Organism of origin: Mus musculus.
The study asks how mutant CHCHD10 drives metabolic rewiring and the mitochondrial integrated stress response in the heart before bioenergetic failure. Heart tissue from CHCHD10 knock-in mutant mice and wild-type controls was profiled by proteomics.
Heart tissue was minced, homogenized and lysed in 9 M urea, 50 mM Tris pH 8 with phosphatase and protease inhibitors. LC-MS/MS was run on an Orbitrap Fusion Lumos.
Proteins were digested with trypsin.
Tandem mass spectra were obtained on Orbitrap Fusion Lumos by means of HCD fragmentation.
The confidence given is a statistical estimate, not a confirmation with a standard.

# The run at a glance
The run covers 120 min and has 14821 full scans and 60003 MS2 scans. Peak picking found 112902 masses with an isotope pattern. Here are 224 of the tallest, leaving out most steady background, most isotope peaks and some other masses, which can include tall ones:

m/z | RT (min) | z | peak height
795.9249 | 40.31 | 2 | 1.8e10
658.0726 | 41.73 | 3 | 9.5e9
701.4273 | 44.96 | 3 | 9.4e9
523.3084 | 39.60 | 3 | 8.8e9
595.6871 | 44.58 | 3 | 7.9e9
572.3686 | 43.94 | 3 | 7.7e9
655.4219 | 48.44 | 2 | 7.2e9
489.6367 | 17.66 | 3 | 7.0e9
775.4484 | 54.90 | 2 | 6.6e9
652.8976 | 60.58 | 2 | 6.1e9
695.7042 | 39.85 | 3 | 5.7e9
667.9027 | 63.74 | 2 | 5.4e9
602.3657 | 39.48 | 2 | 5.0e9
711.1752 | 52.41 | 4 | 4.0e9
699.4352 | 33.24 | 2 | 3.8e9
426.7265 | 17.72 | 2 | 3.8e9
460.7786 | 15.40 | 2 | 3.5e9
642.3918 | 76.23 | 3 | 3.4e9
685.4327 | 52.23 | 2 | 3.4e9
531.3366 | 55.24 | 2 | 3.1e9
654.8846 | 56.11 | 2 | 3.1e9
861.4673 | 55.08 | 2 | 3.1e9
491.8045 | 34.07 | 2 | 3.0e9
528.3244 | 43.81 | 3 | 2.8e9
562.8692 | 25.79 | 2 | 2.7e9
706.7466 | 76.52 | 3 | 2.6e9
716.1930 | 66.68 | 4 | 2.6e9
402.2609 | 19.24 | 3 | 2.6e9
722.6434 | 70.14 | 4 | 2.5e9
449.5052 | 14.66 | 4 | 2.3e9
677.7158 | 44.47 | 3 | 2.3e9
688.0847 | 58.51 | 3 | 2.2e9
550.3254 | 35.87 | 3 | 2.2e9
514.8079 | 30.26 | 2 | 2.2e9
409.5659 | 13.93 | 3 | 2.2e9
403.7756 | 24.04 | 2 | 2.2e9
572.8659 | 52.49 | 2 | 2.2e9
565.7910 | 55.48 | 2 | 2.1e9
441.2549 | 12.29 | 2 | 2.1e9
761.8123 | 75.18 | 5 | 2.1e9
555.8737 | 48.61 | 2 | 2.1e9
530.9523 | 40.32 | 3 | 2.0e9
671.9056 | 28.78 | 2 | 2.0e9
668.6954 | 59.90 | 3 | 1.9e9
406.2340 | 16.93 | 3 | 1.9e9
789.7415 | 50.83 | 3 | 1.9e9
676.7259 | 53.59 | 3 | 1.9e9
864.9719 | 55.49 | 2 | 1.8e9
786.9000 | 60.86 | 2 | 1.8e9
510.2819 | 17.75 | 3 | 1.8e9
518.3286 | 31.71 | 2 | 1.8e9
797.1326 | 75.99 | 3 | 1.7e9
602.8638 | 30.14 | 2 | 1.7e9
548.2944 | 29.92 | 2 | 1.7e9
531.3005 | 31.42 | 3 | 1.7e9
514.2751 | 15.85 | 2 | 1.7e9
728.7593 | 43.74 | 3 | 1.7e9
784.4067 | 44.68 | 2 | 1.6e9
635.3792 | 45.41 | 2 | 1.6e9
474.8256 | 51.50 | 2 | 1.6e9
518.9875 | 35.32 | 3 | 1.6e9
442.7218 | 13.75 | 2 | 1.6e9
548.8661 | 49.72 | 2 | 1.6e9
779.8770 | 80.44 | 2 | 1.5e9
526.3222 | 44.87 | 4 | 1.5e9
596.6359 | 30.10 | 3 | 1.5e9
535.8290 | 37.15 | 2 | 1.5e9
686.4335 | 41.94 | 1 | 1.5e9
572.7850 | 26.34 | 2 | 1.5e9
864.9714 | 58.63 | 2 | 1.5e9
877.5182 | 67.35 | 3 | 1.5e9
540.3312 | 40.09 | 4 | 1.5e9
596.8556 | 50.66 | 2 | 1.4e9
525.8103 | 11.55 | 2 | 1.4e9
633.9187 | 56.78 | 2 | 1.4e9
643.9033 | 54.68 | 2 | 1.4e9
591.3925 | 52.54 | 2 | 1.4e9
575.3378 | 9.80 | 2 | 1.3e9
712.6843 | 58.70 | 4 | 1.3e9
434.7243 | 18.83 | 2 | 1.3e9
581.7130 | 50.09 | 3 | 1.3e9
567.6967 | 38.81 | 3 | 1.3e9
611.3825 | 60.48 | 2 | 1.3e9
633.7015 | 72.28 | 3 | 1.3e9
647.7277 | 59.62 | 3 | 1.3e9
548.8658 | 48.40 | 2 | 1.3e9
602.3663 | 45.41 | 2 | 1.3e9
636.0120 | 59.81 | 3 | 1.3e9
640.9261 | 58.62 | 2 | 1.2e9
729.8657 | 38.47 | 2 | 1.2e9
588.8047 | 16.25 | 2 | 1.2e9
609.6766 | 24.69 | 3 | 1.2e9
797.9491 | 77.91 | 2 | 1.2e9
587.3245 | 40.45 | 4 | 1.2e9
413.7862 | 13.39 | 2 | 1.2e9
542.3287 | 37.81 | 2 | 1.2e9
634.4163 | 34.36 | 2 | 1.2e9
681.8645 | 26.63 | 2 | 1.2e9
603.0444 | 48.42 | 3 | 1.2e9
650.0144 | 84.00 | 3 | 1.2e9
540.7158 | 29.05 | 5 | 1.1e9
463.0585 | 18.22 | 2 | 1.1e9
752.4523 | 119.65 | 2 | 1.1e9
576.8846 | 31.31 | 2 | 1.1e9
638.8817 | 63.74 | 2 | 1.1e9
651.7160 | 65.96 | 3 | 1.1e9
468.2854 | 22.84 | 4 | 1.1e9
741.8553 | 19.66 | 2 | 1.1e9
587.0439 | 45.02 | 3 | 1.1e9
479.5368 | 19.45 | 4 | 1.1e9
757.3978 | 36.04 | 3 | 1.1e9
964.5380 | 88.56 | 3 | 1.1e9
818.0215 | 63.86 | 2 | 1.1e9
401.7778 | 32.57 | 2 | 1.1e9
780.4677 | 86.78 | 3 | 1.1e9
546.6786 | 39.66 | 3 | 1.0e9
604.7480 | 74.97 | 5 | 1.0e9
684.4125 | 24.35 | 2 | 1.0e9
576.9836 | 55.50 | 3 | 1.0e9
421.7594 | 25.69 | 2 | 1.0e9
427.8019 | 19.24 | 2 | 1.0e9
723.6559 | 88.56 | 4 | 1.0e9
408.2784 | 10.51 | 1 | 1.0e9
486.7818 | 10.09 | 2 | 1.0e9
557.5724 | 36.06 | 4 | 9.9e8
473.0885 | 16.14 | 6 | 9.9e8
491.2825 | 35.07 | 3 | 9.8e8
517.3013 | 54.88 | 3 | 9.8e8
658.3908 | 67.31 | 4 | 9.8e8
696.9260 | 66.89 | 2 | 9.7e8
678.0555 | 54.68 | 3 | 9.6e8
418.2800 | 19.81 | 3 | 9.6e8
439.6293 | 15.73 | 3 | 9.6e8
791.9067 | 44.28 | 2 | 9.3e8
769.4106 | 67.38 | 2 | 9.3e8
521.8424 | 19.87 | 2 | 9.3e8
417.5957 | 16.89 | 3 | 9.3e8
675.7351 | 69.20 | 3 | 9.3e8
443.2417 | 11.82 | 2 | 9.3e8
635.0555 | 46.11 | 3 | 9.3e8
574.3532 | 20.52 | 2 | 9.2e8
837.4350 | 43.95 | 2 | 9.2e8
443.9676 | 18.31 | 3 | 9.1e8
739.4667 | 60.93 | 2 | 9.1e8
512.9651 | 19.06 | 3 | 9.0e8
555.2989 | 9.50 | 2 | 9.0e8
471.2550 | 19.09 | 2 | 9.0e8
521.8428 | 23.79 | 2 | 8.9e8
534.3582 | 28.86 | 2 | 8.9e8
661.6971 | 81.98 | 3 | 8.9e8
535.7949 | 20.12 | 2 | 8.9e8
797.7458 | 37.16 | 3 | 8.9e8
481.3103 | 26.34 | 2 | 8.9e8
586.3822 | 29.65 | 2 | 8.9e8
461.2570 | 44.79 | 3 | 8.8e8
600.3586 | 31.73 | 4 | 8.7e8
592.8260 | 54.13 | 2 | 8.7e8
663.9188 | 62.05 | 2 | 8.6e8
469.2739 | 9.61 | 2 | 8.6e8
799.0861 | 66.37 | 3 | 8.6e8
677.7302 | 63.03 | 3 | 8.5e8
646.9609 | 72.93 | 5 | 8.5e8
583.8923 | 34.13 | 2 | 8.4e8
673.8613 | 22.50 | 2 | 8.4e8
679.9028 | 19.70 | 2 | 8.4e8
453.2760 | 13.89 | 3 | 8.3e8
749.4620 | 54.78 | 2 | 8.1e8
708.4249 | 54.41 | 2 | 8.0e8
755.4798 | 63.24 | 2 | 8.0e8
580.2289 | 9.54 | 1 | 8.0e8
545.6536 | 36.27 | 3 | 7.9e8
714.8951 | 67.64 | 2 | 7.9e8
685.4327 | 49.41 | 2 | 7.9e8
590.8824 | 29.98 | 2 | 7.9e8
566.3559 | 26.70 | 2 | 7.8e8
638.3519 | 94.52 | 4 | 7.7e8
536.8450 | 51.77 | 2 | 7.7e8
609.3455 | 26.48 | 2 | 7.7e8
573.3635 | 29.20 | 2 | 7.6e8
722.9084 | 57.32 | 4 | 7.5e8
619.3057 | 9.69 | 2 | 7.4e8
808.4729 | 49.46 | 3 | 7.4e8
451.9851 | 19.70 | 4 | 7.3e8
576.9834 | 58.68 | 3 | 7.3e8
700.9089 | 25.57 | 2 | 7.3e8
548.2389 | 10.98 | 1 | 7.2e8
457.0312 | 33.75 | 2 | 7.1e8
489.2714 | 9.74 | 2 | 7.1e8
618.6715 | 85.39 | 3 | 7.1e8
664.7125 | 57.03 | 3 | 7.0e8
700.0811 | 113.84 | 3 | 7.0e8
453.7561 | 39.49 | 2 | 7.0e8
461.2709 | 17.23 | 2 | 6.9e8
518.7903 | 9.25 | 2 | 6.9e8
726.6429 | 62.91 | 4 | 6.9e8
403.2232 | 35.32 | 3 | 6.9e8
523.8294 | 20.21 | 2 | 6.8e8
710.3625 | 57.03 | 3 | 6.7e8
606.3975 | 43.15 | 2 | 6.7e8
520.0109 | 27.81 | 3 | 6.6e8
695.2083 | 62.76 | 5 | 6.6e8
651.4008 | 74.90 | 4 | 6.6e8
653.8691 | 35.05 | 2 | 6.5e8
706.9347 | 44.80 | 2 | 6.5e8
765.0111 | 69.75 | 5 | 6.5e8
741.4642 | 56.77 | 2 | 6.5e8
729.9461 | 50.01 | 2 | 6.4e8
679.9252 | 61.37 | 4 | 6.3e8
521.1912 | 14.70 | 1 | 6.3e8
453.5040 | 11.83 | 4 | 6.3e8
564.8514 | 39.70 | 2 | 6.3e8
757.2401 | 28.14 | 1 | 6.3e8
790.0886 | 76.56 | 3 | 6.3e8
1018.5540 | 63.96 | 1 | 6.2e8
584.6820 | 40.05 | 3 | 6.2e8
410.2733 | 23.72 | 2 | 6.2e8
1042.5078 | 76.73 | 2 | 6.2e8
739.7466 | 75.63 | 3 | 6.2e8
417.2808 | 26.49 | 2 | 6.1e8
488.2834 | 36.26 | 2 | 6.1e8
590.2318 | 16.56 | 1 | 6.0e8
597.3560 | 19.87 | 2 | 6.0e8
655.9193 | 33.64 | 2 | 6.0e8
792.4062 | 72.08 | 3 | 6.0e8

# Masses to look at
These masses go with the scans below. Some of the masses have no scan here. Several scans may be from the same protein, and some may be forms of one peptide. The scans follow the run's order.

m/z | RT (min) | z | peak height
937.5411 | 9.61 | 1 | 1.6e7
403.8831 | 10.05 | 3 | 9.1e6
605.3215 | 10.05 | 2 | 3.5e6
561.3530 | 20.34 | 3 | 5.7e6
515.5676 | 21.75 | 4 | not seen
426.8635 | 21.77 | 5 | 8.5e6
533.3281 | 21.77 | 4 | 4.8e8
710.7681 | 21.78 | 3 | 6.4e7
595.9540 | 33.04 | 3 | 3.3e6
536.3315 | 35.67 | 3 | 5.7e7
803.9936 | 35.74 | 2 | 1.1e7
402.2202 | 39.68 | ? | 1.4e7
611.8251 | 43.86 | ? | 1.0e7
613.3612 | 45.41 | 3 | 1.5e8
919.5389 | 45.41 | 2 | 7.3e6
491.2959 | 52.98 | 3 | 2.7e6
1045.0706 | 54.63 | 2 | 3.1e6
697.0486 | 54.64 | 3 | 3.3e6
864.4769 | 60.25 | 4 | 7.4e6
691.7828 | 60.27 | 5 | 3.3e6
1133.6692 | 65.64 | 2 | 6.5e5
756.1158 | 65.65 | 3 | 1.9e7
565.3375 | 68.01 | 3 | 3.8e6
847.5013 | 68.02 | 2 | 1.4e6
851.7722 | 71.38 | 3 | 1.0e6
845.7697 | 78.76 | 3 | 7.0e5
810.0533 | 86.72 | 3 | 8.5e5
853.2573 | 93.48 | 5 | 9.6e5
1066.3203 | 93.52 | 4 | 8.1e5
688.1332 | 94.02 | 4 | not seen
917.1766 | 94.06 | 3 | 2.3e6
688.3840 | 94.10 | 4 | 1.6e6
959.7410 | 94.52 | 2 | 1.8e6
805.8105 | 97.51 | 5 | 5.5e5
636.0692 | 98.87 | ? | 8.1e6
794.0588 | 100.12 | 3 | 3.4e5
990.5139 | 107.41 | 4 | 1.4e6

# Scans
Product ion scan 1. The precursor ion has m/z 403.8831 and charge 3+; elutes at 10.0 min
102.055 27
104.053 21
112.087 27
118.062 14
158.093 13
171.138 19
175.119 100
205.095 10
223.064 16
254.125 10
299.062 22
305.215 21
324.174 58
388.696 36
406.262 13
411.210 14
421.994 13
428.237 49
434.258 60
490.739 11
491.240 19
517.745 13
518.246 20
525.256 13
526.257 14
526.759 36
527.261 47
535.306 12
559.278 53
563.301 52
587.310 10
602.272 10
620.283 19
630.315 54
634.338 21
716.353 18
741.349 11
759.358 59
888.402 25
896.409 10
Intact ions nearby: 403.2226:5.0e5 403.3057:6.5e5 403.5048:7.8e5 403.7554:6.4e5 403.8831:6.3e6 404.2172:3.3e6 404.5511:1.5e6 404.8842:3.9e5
Fragment assignments: Imm-E = 102.055 | Imm-M = 104.053 | Imm-R-NH3 = 112.087 | y1-NH3 = 158.093 | y1 = 175.119 | tag ion = 305.215 | y5^2 = 324.174 | y6^2 = 388.696 | a1 = 406.262 | y3-NH3 = 428.237 | b1 = 434.258 | a2 = 535.306 | y4-NH3 = 559.278 | b2 = 563.301 | y5-NH3 = 630.315 | b3 = 634.338 | y6-NH3 = 759.358
Ranked matches:
1. (+304.21)-EEAMNRR (very high, 99%)
Protein: 26S proteasome non-ATPase regulatory subunit 9 (Psmd9, Q9CR00)

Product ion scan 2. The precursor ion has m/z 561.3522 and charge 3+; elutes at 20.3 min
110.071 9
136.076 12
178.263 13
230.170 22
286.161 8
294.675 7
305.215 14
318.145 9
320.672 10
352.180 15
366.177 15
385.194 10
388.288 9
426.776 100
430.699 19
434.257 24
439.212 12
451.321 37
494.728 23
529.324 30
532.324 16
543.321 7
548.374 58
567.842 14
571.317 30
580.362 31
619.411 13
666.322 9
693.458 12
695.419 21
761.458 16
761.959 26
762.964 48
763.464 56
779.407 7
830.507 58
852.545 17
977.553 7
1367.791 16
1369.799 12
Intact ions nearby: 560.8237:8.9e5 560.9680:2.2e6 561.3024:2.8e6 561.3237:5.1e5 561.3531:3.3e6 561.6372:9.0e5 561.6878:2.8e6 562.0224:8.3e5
Fragment assignments: tag ion = 305.215 | b2^2 = 426.776 | y1 = 451.321 | b4^2 = 532.324 | y2 = 548.374 | b5^2 = 567.842 | y3 = 619.411 | y5 = 830.507 | b2 = 852.545
Ranked matches:
1. (+304.21)-K(+304.21)DPNAPK(+304.21) (very high, 99%)
Protein: High mobility group protein B1 (Hmgb1, P63158) (or a close relative)

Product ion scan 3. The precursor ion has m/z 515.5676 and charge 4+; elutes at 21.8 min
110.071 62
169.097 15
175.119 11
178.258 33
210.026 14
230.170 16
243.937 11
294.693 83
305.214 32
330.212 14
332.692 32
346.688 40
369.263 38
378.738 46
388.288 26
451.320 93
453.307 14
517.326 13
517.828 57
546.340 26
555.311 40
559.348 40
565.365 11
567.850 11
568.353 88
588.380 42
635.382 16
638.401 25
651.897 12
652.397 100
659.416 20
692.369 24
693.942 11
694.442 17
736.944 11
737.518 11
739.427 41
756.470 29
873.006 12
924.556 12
Fragment assignments: Imm-H = 110.071 | internal PA = 169.097 | y2^2 = 294.693 | tag ion = 305.214 | y3^2 = 330.212 | b1^2 = 369.263 | y4^2 = 378.738 | y1 = 451.320 | b3^2 = 453.307 | b4^2 = 517.828 | b5-H2O^2 = 559.348 | b5^2 = 568.353 | y2 = 588.380 | b7^2 = 652.397 | y3 = 659.416 | b1 = 737.518 | y4 = 756.470 | y6 = 924.556
Ranked matches:
1. (+304.21)-K(+304.21)PAETPAPAHK(+304.21) (very high, 99%)
Protein: Dihydrolipoyllysine-residue succinyltransferase component of 2-oxoglutarate dehydrogenase complex, mitochondrial (Dlst, Q9D2G2)

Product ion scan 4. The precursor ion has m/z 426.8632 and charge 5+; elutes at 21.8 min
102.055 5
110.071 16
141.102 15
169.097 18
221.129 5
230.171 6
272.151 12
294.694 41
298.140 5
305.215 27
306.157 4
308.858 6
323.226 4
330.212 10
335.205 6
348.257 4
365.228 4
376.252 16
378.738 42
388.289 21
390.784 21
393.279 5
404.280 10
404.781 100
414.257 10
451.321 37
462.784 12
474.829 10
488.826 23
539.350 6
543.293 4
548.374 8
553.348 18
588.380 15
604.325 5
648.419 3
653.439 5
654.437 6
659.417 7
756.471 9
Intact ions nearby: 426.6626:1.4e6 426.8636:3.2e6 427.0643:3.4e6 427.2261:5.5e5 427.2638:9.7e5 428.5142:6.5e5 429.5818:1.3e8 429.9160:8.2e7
Relative to scan 3, this peptide measures about 71.04 Da heavier. Recurring here: scan 3's y1, y2, y2^2, y3, y3^2, y4 and y4^2. Moved by the same mass, divided by the ion's charge: scan 3's b1^2 to 404.781 (b2^2 here), b3^2 to 488.826 (b4^2 here), b4^2 to 553.348 (b5^2 here).
Fragment assignments: Imm-E = 102.055 | Imm-H = 110.071 | internal PA-CO = 141.102 | internal PA = 169.097 | y2^2 = 294.694 | internal PAE = 298.140 | tag ion = 305.215 | internal PAH = 306.157 | y6^3 = 308.858 | y3^2 = 330.212 | a1 = 348.257 | b1 = 376.252 | y4^2 = 378.738 | b2^2 = 404.781 | y5^2 = 414.257 | y1 = 451.321 | y6^2 = 462.784 | b4^2 = 488.826 | b5^2 = 553.348 | y2 = 588.380 | y3 = 659.417 | y4 = 756.471
Ranked matches:
1. (+304.21)-AK(+304.21)PAETPAPAHK(+304.21) (very high, 99%)
Protein: Dihydrolipoyllysine-residue succinyltransferase component of 2-oxoglutarate dehydrogenase complex, mitochondrial (Dlst, Q9D2G2)

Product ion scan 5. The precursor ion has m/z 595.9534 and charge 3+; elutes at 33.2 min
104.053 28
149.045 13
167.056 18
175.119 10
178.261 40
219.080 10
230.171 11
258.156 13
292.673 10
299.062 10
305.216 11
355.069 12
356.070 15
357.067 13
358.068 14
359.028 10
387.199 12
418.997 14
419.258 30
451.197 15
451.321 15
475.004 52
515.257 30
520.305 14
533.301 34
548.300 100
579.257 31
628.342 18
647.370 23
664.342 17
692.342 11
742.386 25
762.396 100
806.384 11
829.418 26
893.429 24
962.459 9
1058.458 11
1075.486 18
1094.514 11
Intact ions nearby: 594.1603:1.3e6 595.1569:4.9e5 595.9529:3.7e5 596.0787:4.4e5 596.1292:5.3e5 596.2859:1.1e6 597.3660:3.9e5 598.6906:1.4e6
Fragment assignments: Imm-M = 104.053 | y1 = 175.119 | internal MS = 219.080 | y2-CH4SO = 258.156 | tag ion = 305.216 | y3-CH4SO = 387.199 | b1 = 419.258 | y3 = 451.197 | y4-CH4SO = 515.257 | a2 = 520.305 | b2 = 548.300 | y4 = 579.257 | y5-CH4SO = 628.342 | b3 = 647.370 | y5 = 692.342 | y6-CH4SO = 742.386 | b4 = 762.396 | y6 = 806.384 | y7-CH4SO = 829.418 | b5 = 893.429 | b6-H2O = 962.459 | y9-CH4SO = 1075.486 | b7 = 1094.514
Ranked matches:
1. (+304.21)-NEVDMSNIQEM(+15.99)R (very high, 99%)
Protein: Dihydrolipoyllysine-residue succinyltransferase component of 2-oxoglutarate dehydrogenase complex, mitochondrial (Dlst, Q9D2G2)

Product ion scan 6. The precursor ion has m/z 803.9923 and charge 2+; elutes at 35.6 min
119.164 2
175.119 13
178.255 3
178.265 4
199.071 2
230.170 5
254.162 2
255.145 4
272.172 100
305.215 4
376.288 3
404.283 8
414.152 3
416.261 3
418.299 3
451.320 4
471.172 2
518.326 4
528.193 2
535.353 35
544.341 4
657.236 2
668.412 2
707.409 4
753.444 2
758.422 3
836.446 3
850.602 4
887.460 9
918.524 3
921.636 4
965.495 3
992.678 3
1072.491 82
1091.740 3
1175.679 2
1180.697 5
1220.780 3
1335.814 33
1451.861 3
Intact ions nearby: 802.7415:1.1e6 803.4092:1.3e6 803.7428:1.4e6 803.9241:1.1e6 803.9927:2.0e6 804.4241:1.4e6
Fragment assignments: y1 = 175.119 | y2-H2O = 254.162 | y2-NH3 = 255.145 | y2 = 272.172 | tag ion = 305.215 | b1 = 418.299 | b7^2 = 668.412 | b2 = 850.602 | b3 = 921.636 | b4 = 992.678 | b5 = 1091.740 | b6 = 1220.780 | b7 = 1335.814
Ranked matches:
1. (+304.21)-IK(+304.21)AAVEDPR (very high, 99%)
Protein: Dihydrolipoyllysine-residue succinyltransferase component of 2-oxoglutarate dehydrogenase complex, mitochondrial (Dlst, Q9D2G2)

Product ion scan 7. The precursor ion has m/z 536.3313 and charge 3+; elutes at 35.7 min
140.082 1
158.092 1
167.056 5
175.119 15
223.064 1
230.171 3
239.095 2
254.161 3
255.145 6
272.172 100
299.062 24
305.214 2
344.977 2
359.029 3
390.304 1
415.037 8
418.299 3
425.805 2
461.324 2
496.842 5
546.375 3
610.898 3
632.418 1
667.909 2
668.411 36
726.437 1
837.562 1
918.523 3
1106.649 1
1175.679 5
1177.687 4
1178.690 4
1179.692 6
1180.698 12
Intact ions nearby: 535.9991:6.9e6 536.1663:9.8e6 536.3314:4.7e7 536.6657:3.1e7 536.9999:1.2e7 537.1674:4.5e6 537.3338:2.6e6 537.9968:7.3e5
Same neutral mass as scan 6, at another charge and at about the same time. Shared peaks include that scan's b1, b7^2, y1 and y2.
Fragment assignments: y1-NH3 = 158.092 | y1 = 175.119 | y2-H2O = 254.161 | y2-NH3 = 255.145 | y2 = 272.172 | tag ion = 305.214 | a1 = 390.304 | b1 = 418.299 | b2^2 = 425.805 | b3^2 = 461.324 | b4^2 = 496.842 | b5^2 = 546.375 | b6^2 = 610.898 | b7^2 = 668.411
Ranked matches:
1. (+304.21)-IK(+304.21)AAVEDPR (very high, 99%)
Protein: Dihydrolipoyllysine-residue succinyltransferase component of 2-oxoglutarate dehydrogenase complex, mitochondrial (Dlst, Q9D2G2)

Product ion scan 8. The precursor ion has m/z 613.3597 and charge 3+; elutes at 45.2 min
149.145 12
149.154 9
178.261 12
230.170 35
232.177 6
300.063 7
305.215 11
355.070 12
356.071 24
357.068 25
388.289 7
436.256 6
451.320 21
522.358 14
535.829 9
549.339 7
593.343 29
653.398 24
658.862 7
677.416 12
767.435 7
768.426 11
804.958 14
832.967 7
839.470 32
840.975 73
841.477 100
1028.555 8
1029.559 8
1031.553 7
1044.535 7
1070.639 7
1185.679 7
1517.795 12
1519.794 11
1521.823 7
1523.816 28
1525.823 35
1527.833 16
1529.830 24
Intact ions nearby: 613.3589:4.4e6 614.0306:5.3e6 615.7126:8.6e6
Fragment assignments: tag ion = 305.215 | y1 = 451.320 | y2 = 522.358 | b4^2 = 535.829 | b5^2 = 593.343 | y3 = 653.398 | b6^2 = 658.862 | y4 = 768.426 | y6 = 1044.535 | b5 = 1185.679
Ranked matches:
1. (+304.21)-GK(+304.21)FEDMAK(+304.21) (very high, 99%)
Protein: High mobility group protein B1 (Hmgb1, P63158)

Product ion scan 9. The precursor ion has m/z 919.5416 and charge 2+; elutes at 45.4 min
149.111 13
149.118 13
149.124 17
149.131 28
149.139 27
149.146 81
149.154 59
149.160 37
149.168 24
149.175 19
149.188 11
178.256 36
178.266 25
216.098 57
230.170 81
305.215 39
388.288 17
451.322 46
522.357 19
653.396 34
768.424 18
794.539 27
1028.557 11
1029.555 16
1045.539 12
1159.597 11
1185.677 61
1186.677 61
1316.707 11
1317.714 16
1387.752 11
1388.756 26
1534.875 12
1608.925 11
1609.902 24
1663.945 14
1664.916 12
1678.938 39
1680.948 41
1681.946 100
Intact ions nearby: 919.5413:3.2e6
Same neutral mass as scan 8, at another charge and at about the same time. Shared peaks include scan 8's b5, y1, y2, y3 and y4.
Fragment assignments: tag ion = 305.215 | y1 = 451.322 | y2 = 522.357 | y3 = 653.396 | y4 = 768.424 | b2 = 794.539 | b5 = 1185.677 | b5 isotope = 1186.677 | b6 = 1316.707 | b6 isotope = 1317.714 | b7 = 1387.752
Ranked matches:
1. (+304.21)-GK(+304.21)FEDMAK(+304.21) (very high, 99%)
Protein: High mobility group protein B1 (Hmgb1, P63158)

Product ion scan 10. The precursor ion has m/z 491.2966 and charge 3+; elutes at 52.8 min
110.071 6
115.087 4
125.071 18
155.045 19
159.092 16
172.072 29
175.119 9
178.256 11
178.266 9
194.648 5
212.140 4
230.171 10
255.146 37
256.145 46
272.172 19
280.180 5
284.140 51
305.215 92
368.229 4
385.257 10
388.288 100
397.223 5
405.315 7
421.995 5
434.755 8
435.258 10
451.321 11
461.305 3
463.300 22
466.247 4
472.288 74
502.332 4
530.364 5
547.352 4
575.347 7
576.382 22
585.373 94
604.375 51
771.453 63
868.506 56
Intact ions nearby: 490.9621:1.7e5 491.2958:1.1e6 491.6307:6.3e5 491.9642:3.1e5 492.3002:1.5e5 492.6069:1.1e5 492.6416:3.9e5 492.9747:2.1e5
Fragment assignments: b2-NH3 = 155.045 | Imm-W = 159.092 | b2 = 172.072 | y1 = 175.119 | y2-NH3 = 255.146 | internal PW-CO = 256.145 | y2 = 272.172 | internal PW = 284.140 | tag ion = 305.215 | y3-NH3 = 368.229 | y3 = 385.257 | internal PWI = 397.223 | y7^2 = 434.755 | y4 = 472.288 | internal K(+304.21)P = 530.364 | internal NK(+304.21) = 547.352 | a3 = 576.382 | y5 = 585.373 | b3 = 604.375 | y6 = 771.453 | y7 = 868.506
Ranked matches:
1. GNK(+304.21)PWISLPR (very high, 99%)
Protein: Small ribosomal subunit protein eS4 (Rps4x, P62702)

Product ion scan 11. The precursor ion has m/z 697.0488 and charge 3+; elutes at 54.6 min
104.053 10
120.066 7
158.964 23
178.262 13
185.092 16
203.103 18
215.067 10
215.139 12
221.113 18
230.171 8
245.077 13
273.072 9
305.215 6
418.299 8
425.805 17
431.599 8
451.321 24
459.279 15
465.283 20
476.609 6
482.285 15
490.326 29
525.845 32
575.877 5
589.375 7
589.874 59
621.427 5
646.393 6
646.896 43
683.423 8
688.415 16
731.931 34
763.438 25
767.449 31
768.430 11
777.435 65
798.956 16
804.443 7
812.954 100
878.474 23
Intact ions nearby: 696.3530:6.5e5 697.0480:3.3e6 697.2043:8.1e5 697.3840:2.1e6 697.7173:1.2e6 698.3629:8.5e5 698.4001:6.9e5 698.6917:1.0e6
Fragment assignments: Imm-M = 104.053 | y1 = 120.066 | y2-H2O = 203.103 | internal LT = 215.139 | y2 = 221.113 | tag ion = 305.215 | b1 = 418.299 | b2^2 = 425.805 | b3^2 = 490.326 | b4^2 = 525.845 | b5^2 = 589.874 | b6^2 = 646.896 | b7-H2O^2 = 688.415 | b8-H2O^2 = 768.430 | b8^2 = 777.435 | b9-NH3^2 = 804.443 | b9^2 = 812.954 | b10^2 = 878.474
Ranked matches:
1. (+304.21)-LK(+304.21)EAQNTC(+57.02)AMLTT (very high, 99%)
Protein: Dihydrolipoyllysine-residue succinyltransferase component of 2-oxoglutarate dehydrogenase complex, mitochondrial (Dlst, Q9D2G2)

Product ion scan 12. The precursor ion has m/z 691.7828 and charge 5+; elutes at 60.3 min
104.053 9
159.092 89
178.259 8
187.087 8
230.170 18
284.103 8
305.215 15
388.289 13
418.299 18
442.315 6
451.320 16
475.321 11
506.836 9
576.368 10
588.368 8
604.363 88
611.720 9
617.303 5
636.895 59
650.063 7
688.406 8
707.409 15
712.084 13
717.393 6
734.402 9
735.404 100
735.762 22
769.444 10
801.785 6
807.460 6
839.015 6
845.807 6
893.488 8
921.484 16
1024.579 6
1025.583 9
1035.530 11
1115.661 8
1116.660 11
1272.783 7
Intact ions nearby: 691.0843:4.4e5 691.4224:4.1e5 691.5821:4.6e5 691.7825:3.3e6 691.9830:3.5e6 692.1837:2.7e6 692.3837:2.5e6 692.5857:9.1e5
Fragment assignments: Imm-M = 104.053 | Imm-W = 159.092 | tag ion = 305.215 | b1 = 418.299 | y2^2 = 442.315 | y1 = 451.320 | b2 = 475.321 | y3^2 = 506.836 | a3 = 576.368 | y4^2 = 588.368 | b3 = 604.363 | y7^3 = 611.720 | y5^2 = 636.895 | y8^3 = 650.063 | y9^3 = 688.406 | a4 = 707.409 | y10^3 = 712.084 | b4-H2O = 717.393 | internal ADDK(+304.21) = 734.402 | b4 = 735.404 | y11^3 = 735.762 | y12^3 = 769.444 | y13^3 = 807.460 | a5 = 893.488 | b5 = 921.484 | b6 = 1035.530 | y5 = 1272.783
Ranked matches:
1. (+304.21)-LGEMWNNTAADDK(+304.21)QPYEK(+304.21)K(+304.21) (very high, 99%)
Protein: High mobility group protein B1 (Hmgb1, P63158)

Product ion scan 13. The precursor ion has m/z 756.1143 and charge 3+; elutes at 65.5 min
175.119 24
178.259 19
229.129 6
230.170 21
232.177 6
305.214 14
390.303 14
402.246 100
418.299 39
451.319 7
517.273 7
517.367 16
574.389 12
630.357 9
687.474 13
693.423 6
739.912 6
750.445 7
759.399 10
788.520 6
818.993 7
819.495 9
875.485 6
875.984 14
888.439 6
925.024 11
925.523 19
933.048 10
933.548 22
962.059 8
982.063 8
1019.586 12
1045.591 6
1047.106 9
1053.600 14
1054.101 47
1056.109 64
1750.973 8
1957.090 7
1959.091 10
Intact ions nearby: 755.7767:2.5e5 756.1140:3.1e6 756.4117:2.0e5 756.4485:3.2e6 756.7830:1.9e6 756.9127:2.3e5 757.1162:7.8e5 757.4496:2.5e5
Fragment assignments: y1 = 175.119 | y2-NH3 = 229.129 | tag ion = 305.214 | a1 = 390.303 | y4 = 402.246 | b1 = 418.299 | y5 = 517.273 | b2 = 517.367 | b3 = 574.389 | y6 = 630.357 | b4 = 687.474 | y11^2 = 739.912 | prec-NH3^3 = 750.445 | y7 = 759.399 | b5 = 788.520 | b10^2 = 818.993 | b10^2 isotope = 819.495 | y14^2 = 875.485 | y8 = 888.439 | y15^2 = 925.024 | y15^2 isotope = 925.523 | b12^2 = 933.048 | b12^2 isotope = 933.548
Ranked matches:
1. (+304.21)-LVGLTGTK(+304.21)EEIDGVAR (very high, 99%)
Protein: Protein SCO1 homolog, mitochondrial (Sco1, Q5SUC9)

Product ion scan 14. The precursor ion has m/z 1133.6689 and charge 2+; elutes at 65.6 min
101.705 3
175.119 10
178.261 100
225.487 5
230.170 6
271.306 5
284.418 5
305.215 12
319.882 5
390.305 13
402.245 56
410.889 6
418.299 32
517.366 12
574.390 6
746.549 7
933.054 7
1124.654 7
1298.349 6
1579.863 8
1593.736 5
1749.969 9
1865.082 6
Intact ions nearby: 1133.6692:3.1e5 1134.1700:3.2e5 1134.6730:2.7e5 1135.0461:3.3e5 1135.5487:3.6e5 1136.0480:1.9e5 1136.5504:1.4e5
The same neutral mass as scan 13, in a different charge state and at about the same time. The peaks in common include scan 13's b1, b2, b3, b12^2, y1 and y4.
Fragment assignments: y1 = 175.119 | tag ion = 305.215 | a1 = 390.305 | y4 = 402.245 | b1 = 418.299 | b2 = 517.366 | b3 = 574.390 | b12^2 = 933.054 | prec-H2O^2 = 1124.654 | y12 = 1579.863 | y14 = 1749.969 | b12 = 1865.082
Ranked matches:
1. (+304.21)-LVGLTGTK(+304.21)EEIDGVAR (high, 90%)
Protein: Protein SCO1 homolog, mitochondrial (Sco1, Q5SUC9)

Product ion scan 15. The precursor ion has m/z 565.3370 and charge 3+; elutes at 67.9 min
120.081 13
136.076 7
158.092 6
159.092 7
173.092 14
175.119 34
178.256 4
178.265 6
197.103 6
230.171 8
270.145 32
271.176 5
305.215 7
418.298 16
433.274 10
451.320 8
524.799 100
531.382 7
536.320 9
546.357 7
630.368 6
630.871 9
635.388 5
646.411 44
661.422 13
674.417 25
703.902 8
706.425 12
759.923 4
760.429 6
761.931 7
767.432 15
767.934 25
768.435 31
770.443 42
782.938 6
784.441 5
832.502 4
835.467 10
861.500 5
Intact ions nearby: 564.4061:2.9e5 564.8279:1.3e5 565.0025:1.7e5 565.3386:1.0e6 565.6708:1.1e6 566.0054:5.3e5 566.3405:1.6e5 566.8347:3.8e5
Fragment assignments: Imm-F = 120.081 | y1-NH3 = 158.092 | y1 = 175.119 | y2-NH3 = 271.176 | tag ion = 305.215 | b1 = 418.298 | y9^2 = 524.799 | b2 = 531.382 | y4 = 536.320 | b9^2 = 630.368 | b9^2 isotope = 630.871 | y5 = 635.388 | b3 = 646.411 | b10^2 = 703.902 | y6 = 706.425 | y7 = 835.467
Ranked matches:
1. (+304.21)-LIDGREAVTFLR (very high, 99%)
Protein: Dihydrolipoyllysine-residue succinyltransferase component of 2-oxoglutarate dehydrogenase complex, mitochondrial (Dlst, Q9D2G2)

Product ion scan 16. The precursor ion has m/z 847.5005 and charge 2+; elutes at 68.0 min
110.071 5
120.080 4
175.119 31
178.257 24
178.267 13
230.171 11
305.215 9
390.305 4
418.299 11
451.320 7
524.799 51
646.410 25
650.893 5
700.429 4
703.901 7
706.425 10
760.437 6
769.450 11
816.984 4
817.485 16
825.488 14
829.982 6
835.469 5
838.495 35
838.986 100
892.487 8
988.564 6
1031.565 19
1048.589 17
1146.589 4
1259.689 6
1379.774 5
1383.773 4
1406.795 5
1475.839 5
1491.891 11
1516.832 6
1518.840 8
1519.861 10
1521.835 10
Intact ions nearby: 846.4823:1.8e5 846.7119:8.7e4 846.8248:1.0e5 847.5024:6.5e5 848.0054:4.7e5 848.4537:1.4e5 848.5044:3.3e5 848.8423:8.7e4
The same neutral mass as scan 15, in a different charge state and at about the same time. The peaks in common include that scan's b1, b3, b10^2, y1, y6, y7 and y9^2.
Fragment assignments: Imm-F = 120.080 | y1 = 175.119 | tag ion = 305.215 | a1 = 390.305 | b1 = 418.299 | y9^2 = 524.799 | b3 = 646.410 | b10^2 = 703.901 | y6 = 706.425 | b11^2 = 760.437 | y7 = 835.469 | prec-H2O^2 = 838.495 | prec-NH3^2 = 838.986 | y9-NH3 = 1031.565 | y9 = 1048.589 | y10-NH3 = 1146.589 | b10 = 1406.795
Ranked matches:
1. (+304.21)-LIDGREAVTFLR (very high, 99%)
Protein: Dihydrolipoyllysine-residue succinyltransferase component of 2-oxoglutarate dehydrogenase complex, mitochondrial (Dlst, Q9D2G2)

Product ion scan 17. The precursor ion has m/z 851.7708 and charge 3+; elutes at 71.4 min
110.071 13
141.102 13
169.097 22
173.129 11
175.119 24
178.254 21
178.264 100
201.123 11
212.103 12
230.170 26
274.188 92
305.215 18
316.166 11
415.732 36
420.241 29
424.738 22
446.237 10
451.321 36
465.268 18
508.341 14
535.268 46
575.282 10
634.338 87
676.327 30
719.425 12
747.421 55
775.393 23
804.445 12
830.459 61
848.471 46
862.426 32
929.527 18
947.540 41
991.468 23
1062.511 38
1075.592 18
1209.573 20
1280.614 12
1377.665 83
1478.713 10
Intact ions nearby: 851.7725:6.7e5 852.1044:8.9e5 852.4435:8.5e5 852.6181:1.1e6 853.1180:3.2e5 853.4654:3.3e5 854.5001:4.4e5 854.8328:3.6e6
Fragment assignments: internal PA-CO = 141.102 | internal PA = 169.097 | internal TV-CO = 173.129 | y1 = 175.119 | internal TV = 201.123 | y2 = 274.188 | tag ion = 305.215 | internal PAF = 316.166 | b1 = 420.241 | y4 = 446.237 | b2 = 535.268 | y5 = 575.282 | b3 = 634.338 | y6 = 676.327 | a4 = 719.425 | b4 = 747.421 | y7 = 775.393 | b5-H2O = 830.459 | b5 = 848.471 | y8 = 862.426 | b6-H2O = 929.527 | b6 = 947.540 | y9 = 991.468 | y10 = 1062.511 | b7 = 1075.592 | y11 = 1209.573 | y12 = 1280.614 | y13 = 1377.665 | y14 = 1478.713
Ranked matches:
1. (+304.21)-N(+0.98)DVITVQTPAFAESVTEGDVR (very high, 99%)
Protein: Dihydrolipoyllysine-residue succinyltransferase component of 2-oxoglutarate dehydrogenase complex, mitochondrial (Dlst, Q9D2G2)

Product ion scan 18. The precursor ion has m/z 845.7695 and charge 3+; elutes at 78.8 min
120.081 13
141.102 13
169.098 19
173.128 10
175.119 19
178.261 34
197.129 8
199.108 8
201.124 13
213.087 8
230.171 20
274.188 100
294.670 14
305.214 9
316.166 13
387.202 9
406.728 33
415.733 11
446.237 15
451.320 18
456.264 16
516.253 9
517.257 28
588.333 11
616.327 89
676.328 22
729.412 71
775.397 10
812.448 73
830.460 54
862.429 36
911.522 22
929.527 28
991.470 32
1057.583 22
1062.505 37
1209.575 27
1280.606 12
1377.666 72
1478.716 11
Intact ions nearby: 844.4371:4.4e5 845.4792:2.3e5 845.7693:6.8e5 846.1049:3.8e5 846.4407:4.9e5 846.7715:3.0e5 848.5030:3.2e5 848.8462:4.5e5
Against scan 17, this peptide measures about 18.00 Da lighter. Recurring here: scan 17's y7, y8, y9, y10, y11, y12, y13 and y14. Shifted by that mass: scan 17's b2 to 517.257, b3 to 616.327, b4 to 729.412, b5 to 830.460, b6 to 929.527.
Fragment assignments: Imm-F = 120.081 | internal PA-CO = 141.102 | internal PA = 169.098 | internal TV-CO = 173.128 | y1 = 175.119 | internal TP = 199.108 | internal TV = 201.124 | y2 = 274.188 | tag ion = 305.214 | internal PAF = 316.166 | internal PAFA = 387.202 | y4 = 446.237 | b2 = 517.257 | a3 = 588.333 | b3 = 616.327 | y6 = 676.328 | b4 = 729.412 | y7 = 775.397 | b5-H2O = 812.448 | b5 = 830.460 | y8 = 862.429 | b6-H2O = 911.522 | b6 = 929.527 | y9 = 991.470 | b7 = 1057.583 | y10 = 1062.505 | y11 = 1209.575 | y12 = 1280.606 | y13 = 1377.666 | y14 = 1478.716
Ranked matches:
1. (+304.21)-N(-17.03)DVITVQTPAFAESVTEGDVR (moderate, 75%)
Protein: Dihydrolipoyllysine-residue succinyltransferase component of 2-oxoglutarate dehydrogenase complex, mitochondrial (Dlst, Q9D2G2), if the peptide is right

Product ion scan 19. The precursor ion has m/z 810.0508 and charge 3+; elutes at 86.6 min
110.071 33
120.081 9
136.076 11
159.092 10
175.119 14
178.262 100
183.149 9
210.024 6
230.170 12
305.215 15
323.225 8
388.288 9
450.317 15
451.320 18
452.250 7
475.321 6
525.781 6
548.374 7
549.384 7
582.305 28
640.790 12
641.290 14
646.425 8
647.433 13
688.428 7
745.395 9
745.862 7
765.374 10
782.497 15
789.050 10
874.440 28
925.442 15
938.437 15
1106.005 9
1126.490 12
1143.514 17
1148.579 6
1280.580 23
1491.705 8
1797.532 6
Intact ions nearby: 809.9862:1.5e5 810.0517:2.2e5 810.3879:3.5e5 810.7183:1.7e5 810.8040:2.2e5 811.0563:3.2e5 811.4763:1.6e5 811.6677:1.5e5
Fragment assignments: Imm-H = 110.071 | Imm-Y = 136.076 | Imm-W = 159.092 | y1 = 175.119 | tag ion = 305.215 | b1 = 452.250 | y4 = 582.305 | y9^2 = 640.790 | y9^2 isotope = 641.290 | b4-CH4SO = 745.395 | y11^2 = 745.862 | b5-CH4SO = 874.440 | y7 = 925.442 | b5 = 938.437 | y8-NH3 = 1126.490 | y8 = 1143.514 | b7 = 1148.579 | y9 = 1280.580
Ranked matches:
1. (+304.21)-M(+15.99)NWGEPIHW(+31.99)DLDMYIR (low, 40%)
Protein: NADH dehydrogenase [ubiquinone] 1 beta subcomplex subunit 8, mitochondrial (Ndufb8, Q9D6J5), if the peptide is right

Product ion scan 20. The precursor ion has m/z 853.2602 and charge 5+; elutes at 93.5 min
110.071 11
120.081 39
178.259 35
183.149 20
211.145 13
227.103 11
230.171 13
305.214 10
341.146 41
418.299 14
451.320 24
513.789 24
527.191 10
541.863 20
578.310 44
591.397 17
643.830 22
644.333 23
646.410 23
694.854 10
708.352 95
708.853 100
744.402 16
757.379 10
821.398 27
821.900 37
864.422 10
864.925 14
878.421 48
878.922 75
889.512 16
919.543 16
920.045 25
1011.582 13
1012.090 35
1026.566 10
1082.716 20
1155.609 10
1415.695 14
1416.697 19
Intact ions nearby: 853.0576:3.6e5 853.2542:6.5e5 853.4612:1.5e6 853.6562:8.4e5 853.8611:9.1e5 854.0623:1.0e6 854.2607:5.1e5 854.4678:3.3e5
Fragment assignments: Imm-H = 110.071 | Imm-F = 120.081 | internal PL-CO = 183.149 | internal PL = 211.145 | internal EP = 227.103 | tag ion = 305.214 | internal PEN = 341.146 | b1 = 418.299 | y1 = 451.320 | b6^2 = 513.789 | internal HEME = 527.191 | y4^2 = 541.863 | b7^2 = 578.310 | y5^2 = 591.397 | b8^2 = 643.830 | b8^2 isotope = 644.333 | b3 = 646.410 | b9^2 = 708.352 | b9^2 isotope = 708.853 | b11^2 = 821.398 | b11^2 isotope = 821.900 | b12^2 = 878.421 | b12^2 isotope = 878.922 | b5 = 889.512 | y11^2 = 919.543 | y11^2 isotope = 920.045 | y13^2 = 1011.582 | b6 = 1026.566 | y4 = 1082.716 | b7 = 1155.609 | b9 = 1415.695 | b9 isotope = 1416.697
Ranked matches:
1. (+304.21)-ILDGWHEMEPENPLFQPSPSMNNLVAQK(+304.21)K(+304.21) (very high, 99%)
Protein: Hydroxyacyl-coenzyme A dehydrogenase, mitochondrial (Hadh, Q61425)

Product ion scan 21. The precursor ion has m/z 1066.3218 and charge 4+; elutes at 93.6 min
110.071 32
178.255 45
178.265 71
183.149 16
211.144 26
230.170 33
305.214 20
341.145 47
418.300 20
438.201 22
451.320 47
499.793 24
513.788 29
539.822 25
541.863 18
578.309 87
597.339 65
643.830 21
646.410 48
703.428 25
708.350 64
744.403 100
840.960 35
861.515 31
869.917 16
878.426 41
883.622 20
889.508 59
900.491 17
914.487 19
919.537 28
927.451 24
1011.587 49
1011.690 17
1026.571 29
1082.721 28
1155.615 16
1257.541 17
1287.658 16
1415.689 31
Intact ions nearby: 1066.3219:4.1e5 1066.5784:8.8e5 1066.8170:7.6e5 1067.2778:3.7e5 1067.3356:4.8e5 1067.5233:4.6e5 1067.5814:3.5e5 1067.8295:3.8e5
Same neutral mass as scan 20, in a different charge state and at about the same time. Recurring here: scan 20's b9, b9^2, b12^2, y1, y4, y4^2, y11^2 and y13^2.
Fragment assignments: Imm-H = 110.071 | internal PL-CO = 183.149 | internal PL = 211.144 | tag ion = 305.214 | internal PEN = 341.145 | b1 = 418.300 | internal PENP = 438.201 | y1 = 451.320 | b6^2 = 513.788 | y4^2 = 541.863 | b7^2 = 578.309 | b8^2 = 643.830 | b3 = 646.410 | b4 = 703.428 | b9^2 = 708.350 | a5 = 861.515 | b12-NH3^2 = 869.917 | b12^2 = 878.426 | y2 = 883.622 | b5 = 889.508 | y11^2 = 919.537 | y13^2 = 1011.587 | y3 = 1011.690 | b6 = 1026.571 | y4 = 1082.721 | b7 = 1155.615 | b9 = 1415.689
Ranked matches:
1. (+304.21)-ILDGWHEMEPENPLFQPSPSMNNLVAQK(+304.21)K(+304.21) (very high, 99%)
Protein: Hydroxyacyl-coenzyme A dehydrogenase, mitochondrial (Hadh, Q61425)

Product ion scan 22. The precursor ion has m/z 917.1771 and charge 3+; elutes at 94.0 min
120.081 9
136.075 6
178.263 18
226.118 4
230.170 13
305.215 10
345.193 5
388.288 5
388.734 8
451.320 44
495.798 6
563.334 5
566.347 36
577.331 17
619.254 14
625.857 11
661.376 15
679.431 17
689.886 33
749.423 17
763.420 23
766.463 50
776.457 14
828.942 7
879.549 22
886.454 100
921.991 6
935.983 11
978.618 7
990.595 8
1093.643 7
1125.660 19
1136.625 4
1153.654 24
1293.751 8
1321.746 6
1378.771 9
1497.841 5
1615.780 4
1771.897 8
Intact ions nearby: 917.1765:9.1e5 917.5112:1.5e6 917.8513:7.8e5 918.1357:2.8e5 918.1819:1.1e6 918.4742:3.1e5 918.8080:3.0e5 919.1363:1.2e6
Fragment assignments: Imm-F = 120.081 | Imm-Y = 136.075 | internal PAG = 226.118 | tag ion = 305.215 | b4^2 = 388.734 | y1 = 451.320 | b6^2 = 495.798 | y2 = 566.347 | b7^2 = 577.331 | internal PAGFMD = 619.254 | b8^2 = 625.857 | b9^2 = 661.376 | y3 = 679.431 | b10^2 = 689.886 | b11^2 = 763.420 | y4 = 766.463 | b4 = 776.457 | b12^2 = 828.942 | y5 = 879.549 | b13^2 = 886.454 | y14-H2O^2 = 921.991 | b14^2 = 935.983 | y6 = 978.618 | b6 = 990.595 | y7 = 1093.643 | a7 = 1125.660 | b7-NH3 = 1136.625 | b7 = 1153.654 | a9 = 1293.751 | b9 = 1321.746 | b10 = 1378.771 | b13 = 1771.897
Ranked matches:
1. (+304.21)-VRTDITYPAGFMDVISIDK(+304.21) (very high, 99%)
Protein: Small ribosomal subunit protein eS4 (Rps4x, P62702)

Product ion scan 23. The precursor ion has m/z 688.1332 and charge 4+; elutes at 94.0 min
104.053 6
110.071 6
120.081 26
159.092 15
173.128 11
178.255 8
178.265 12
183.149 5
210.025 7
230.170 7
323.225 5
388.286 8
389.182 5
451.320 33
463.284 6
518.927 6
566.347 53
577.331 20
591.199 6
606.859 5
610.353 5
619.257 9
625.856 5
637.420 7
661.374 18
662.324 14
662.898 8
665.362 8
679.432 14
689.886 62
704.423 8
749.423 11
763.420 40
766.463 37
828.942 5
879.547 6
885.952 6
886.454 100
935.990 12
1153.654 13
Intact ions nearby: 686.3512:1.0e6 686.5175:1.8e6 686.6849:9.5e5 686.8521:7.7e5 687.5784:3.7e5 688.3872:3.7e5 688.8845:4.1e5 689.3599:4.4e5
Same neutral mass as scan 22, at another charge and at about the same time. Shared peaks include scan 22's b12^2, b13^2, b14^2, y1, y2, y3, y4 and y5.
Fragment assignments: Imm-M = 104.053 | Imm-F = 120.081 | internal YPAG = 389.182 | y1 = 451.320 | y2 = 566.347 | b7^2 = 577.331 | internal PAGFMD = 619.257 | b8^2 = 625.856 | b9^2 = 661.374 | y3 = 679.432 | b10^2 = 689.886 | b11^2 = 763.420 | y4 = 766.463 | b12^2 = 828.942 | y5 = 879.547 | b13^2 = 886.454 | b14^2 = 935.990 | b7 = 1153.654
Ranked matches:
1. (+304.21)-VRTDITYPAGFMDVISIDK(+304.21) (very high, 99%)
Protein: Small ribosomal subunit protein eS4 (Rps4x, P62702)

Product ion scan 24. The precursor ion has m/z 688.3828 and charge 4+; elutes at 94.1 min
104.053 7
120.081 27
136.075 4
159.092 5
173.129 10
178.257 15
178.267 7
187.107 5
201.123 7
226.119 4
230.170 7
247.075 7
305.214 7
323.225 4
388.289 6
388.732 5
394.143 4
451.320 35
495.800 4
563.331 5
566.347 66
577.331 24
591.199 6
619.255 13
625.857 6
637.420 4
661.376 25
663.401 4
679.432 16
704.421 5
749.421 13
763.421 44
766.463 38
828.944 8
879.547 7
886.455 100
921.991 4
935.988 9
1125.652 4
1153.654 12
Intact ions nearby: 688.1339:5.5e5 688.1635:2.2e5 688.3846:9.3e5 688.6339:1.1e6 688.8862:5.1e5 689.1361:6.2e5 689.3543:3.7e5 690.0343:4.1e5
Fragment assignments: Imm-M = 104.053 | Imm-F = 120.081 | Imm-Y = 136.075 | internal IS-CO = 173.129 | internal IS = 201.123 | internal PAG = 226.119 | internal MD = 247.075 | tag ion = 305.214 | b4^2 = 388.732 | internal FMD = 394.143 | y1 = 451.320 | b6^2 = 495.800 | y2 = 566.347 | b7^2 = 577.331 | internal PAGFMD = 619.255 | b8^2 = 625.857 | b9^2 = 661.376 | y3 = 679.432 | b11^2 = 763.421 | y4 = 766.463 | b12^2 = 828.944 | y5 = 879.547 | b13^2 = 886.455 | y14-H2O^2 = 921.991 | b14^2 = 935.988 | a7 = 1125.652 | b7 = 1153.654
Ranked matches:
1. (+304.21)-VRTDITYPAGFMDVISIDK(+304.21) via the M+1 peak (very high, 99%)
Protein: Small ribosomal subunit protein eS4 (Rps4x, P62702)

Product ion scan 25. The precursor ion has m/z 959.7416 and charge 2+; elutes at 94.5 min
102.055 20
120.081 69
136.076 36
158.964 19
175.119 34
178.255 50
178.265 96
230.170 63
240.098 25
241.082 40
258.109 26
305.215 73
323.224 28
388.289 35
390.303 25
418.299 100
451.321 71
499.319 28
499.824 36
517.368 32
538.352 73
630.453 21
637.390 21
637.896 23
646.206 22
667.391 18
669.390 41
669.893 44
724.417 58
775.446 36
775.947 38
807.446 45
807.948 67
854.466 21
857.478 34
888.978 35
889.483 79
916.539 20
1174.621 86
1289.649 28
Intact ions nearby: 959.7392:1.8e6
Fragment assignments: no ion series assigned
Ranked matches: not identified

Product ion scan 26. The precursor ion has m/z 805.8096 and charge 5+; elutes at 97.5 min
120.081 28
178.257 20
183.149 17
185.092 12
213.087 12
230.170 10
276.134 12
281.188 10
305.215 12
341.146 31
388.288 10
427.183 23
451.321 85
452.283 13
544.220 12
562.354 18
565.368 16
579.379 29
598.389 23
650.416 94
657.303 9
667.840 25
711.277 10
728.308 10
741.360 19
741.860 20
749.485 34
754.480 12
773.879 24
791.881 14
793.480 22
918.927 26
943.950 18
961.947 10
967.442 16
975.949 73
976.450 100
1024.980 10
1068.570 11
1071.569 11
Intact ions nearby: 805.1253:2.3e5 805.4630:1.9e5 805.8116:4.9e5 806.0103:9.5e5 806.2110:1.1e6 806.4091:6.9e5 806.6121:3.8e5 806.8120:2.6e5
Fragment assignments: Imm-F = 120.081 | internal PS = 185.092 | internal FQ = 276.134 | tag ion = 305.215 | internal PEN = 341.146 | y1 = 451.321 | b1 = 452.283 | internal PSMNN = 544.220 | y2-NH3 = 562.354 | b2 = 565.368 | y2 = 579.379 | y3 = 650.416 | internal PSMNNL = 657.303 | b8^2 = 667.840 | b9^2 = 741.360 | b9^2 isotope = 741.860 | y4 = 749.485 | b4 = 793.480 | b12^2 = 918.927 | b13-NH3^2 = 967.442 | b13^2 = 975.949 | b13^2 isotope = 976.450 | b6 = 1068.570
Ranked matches:
1. (+304.21)-FILDGW(+31.99)HEM(+15.99)EPENPLFQPSPSMNNLVAQK(+304.21) (low, 40%)
Protein: Hydroxyacyl-coenzyme A dehydrogenase, mitochondrial (Hadh, Q61425), if the peptide is right

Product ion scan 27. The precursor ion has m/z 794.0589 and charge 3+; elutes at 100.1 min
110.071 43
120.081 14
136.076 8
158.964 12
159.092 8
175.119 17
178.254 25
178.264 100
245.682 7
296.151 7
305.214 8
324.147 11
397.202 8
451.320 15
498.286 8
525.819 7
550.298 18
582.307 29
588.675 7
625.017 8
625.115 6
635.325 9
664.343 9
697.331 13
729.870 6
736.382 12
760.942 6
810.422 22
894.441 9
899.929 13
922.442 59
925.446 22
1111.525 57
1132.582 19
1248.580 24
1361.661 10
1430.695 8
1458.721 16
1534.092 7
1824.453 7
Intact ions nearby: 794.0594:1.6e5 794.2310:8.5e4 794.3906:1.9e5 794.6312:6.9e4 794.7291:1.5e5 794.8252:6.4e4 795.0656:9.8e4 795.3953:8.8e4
Fragment assignments: Imm-H = 110.071 | Imm-Y = 136.076 | Imm-W = 159.092 | y1 = 175.119 | internal HW-CO = 296.151 | tag ion = 305.214 | internal HW = 324.147 | y6-NH3^2 = 397.202 | b2 = 550.298 | y4 = 582.307 | b8^2 = 635.325 | y5 = 697.331 | y11^2 = 729.870 | b3 = 736.382 | y6 = 810.422 | a5 = 894.441 | b12^2 = 899.929 | b5 = 922.442 | y7 = 925.446 | y8 = 1111.525 | b7 = 1132.582 | y9 = 1248.580 | y10 = 1361.661 | y11 = 1458.721
Ranked matches:
1. (+304.21)-MNWGEPIHWDLDMYIR (very high, 99%)
Protein: NADH dehydrogenase [ubiquinone] 1 beta subcomplex subunit 8, mitochondrial (Ndufb8, Q9D6J5)

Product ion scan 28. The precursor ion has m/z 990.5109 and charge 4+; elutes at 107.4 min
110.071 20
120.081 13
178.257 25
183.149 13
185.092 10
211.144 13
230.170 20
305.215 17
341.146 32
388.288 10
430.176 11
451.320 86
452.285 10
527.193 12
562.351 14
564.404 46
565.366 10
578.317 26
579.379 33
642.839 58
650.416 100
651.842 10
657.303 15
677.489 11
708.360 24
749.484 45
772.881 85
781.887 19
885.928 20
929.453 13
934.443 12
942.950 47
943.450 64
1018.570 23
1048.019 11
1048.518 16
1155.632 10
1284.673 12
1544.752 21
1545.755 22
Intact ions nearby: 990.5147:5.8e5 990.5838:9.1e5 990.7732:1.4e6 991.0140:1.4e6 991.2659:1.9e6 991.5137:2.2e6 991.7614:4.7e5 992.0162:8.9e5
Fragment assignments: no ion series assigned
Ranked matches: no confident match

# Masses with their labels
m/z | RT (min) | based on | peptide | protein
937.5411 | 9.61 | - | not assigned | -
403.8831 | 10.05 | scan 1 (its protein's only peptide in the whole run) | (+304.21)-EEAMNRR | Psmd9 (rests on one peptide)
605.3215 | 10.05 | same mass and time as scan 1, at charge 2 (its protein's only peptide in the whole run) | (+304.21)-EEAMNRR | Psmd9 (rests on one peptide)
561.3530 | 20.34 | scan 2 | (+304.21)-K(+304.21)DPNAPK(+304.21) | Hmgb1 (or a close relative)
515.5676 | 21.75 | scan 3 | (+304.21)-K(+304.21)PAETPAPAHK(+304.21) | Dlst
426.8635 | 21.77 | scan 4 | (+304.21)-AK(+304.21)PAETPAPAHK(+304.21) | Dlst
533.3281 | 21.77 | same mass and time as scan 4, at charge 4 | (+304.21)-AK(+304.21)PAETPAPAHK(+304.21) | Dlst
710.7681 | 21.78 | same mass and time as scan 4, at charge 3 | (+304.21)-AK(+304.21)PAETPAPAHK(+304.21) | Dlst
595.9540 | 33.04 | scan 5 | (+304.21)-NEVDMSNIQEM(+15.99)R | Dlst
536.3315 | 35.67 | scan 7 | (+304.21)-IK(+304.21)AAVEDPR | Dlst
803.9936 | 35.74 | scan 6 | (+304.21)-IK(+304.21)AAVEDPR | Dlst
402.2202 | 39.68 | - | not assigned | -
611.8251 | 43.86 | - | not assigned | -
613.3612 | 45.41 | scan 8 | (+304.21)-GK(+304.21)FEDMAK(+304.21) | Hmgb1
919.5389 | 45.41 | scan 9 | (+304.21)-GK(+304.21)FEDMAK(+304.21) | Hmgb1
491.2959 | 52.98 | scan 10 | GNK(+304.21)PWISLPR | Rps4x
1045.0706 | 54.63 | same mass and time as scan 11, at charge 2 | (+304.21)-LK(+304.21)EAQNTC(+57.02)AMLTT | Dlst
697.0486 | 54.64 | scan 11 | (+304.21)-LK(+304.21)EAQNTC(+57.02)AMLTT | Dlst
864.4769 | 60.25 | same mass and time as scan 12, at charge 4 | (+304.21)-LGEMWNNTAADDK(+304.21)QPYEK(+304.21)K(+304.21) | Hmgb1
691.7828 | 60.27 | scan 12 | (+304.21)-LGEMWNNTAADDK(+304.21)QPYEK(+304.21)K(+304.21) | Hmgb1
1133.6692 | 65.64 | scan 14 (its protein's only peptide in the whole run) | (+304.21)-LVGLTGTK(+304.21)EEIDGVAR | Sco1 (rests on one peptide)
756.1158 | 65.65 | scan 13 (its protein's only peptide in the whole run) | (+304.21)-LVGLTGTK(+304.21)EEIDGVAR | Sco1 (rests on one peptide)
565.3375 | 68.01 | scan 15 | (+304.21)-LIDGREAVTFLR | Dlst
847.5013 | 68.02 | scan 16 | (+304.21)-LIDGREAVTFLR | Dlst
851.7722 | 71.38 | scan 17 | (+304.21)-N(+0.98)DVITVQTPAFAESVTEGDVR | Dlst
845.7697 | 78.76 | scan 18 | (+304.21)-N(-17.03)DVITVQTPAFAESVTEGDVR (uncertain) | Dlst, if the peptide is right
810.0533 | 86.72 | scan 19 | (+304.21)-M(+15.99)NWGEPIHW(+31.99)DLDMYIR (only a guess) | Ndufb8, if the peptide is right
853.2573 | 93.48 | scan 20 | (+304.21)-ILDGWHEMEPENPLFQPSPSMNNLVAQK(+304.21)K(+304.21) | Hadh
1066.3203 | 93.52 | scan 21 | (+304.21)-ILDGWHEMEPENPLFQPSPSMNNLVAQK(+304.21)K(+304.21) | Hadh
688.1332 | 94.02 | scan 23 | (+304.21)-VRTDITYPAGFMDVISIDK(+304.21) | Rps4x
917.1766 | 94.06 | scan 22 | (+304.21)-VRTDITYPAGFMDVISIDK(+304.21) | Rps4x
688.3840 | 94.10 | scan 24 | (+304.21)-VRTDITYPAGFMDVISIDK(+304.21) via the M+1 peak | Rps4x
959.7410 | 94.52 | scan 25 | not assigned | -
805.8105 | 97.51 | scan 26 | (+304.21)-FILDGW(+31.99)HEM(+15.99)EPENPLFQPSPSMNNLVAQK(+304.21) (only a guess) | Hadh, if the peptide is right
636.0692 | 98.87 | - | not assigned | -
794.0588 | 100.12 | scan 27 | (+304.21)-MNWGEPIHWDLDMYIR | Ndufb8
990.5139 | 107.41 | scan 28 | not assigned | -

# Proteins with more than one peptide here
- Scans 2, 8, 9 and 12: 3 peptides of High mobility group protein B1 (Hmgb1, P63158). These scans cover residues 58-65, 90-96 and 129-147 of its 215 residues. 1 of the peptides could also come from a close relative.
- Scans 3, 4, 5, 6, 7, 11, 15, 16 and 17: 7 peptides of Dihydrolipoyllysine-residue succinyltransferase component of 2-oxoglutarate dehydrogenase complex, mitochondrial (Dlst, Q9D2G2). These scans cover residues 69-89, 154-165, 239-251, 253-264, 427-438 and 440-448 of its 454 residues. Scan 18 may belong here too.
- Scans 10, 22, 23 and 24: 2 peptides of Small ribosomal subunit protein eS4 (Rps4x, P62702). These scans cover residues 76-94 and 231-240 of its 263 residues.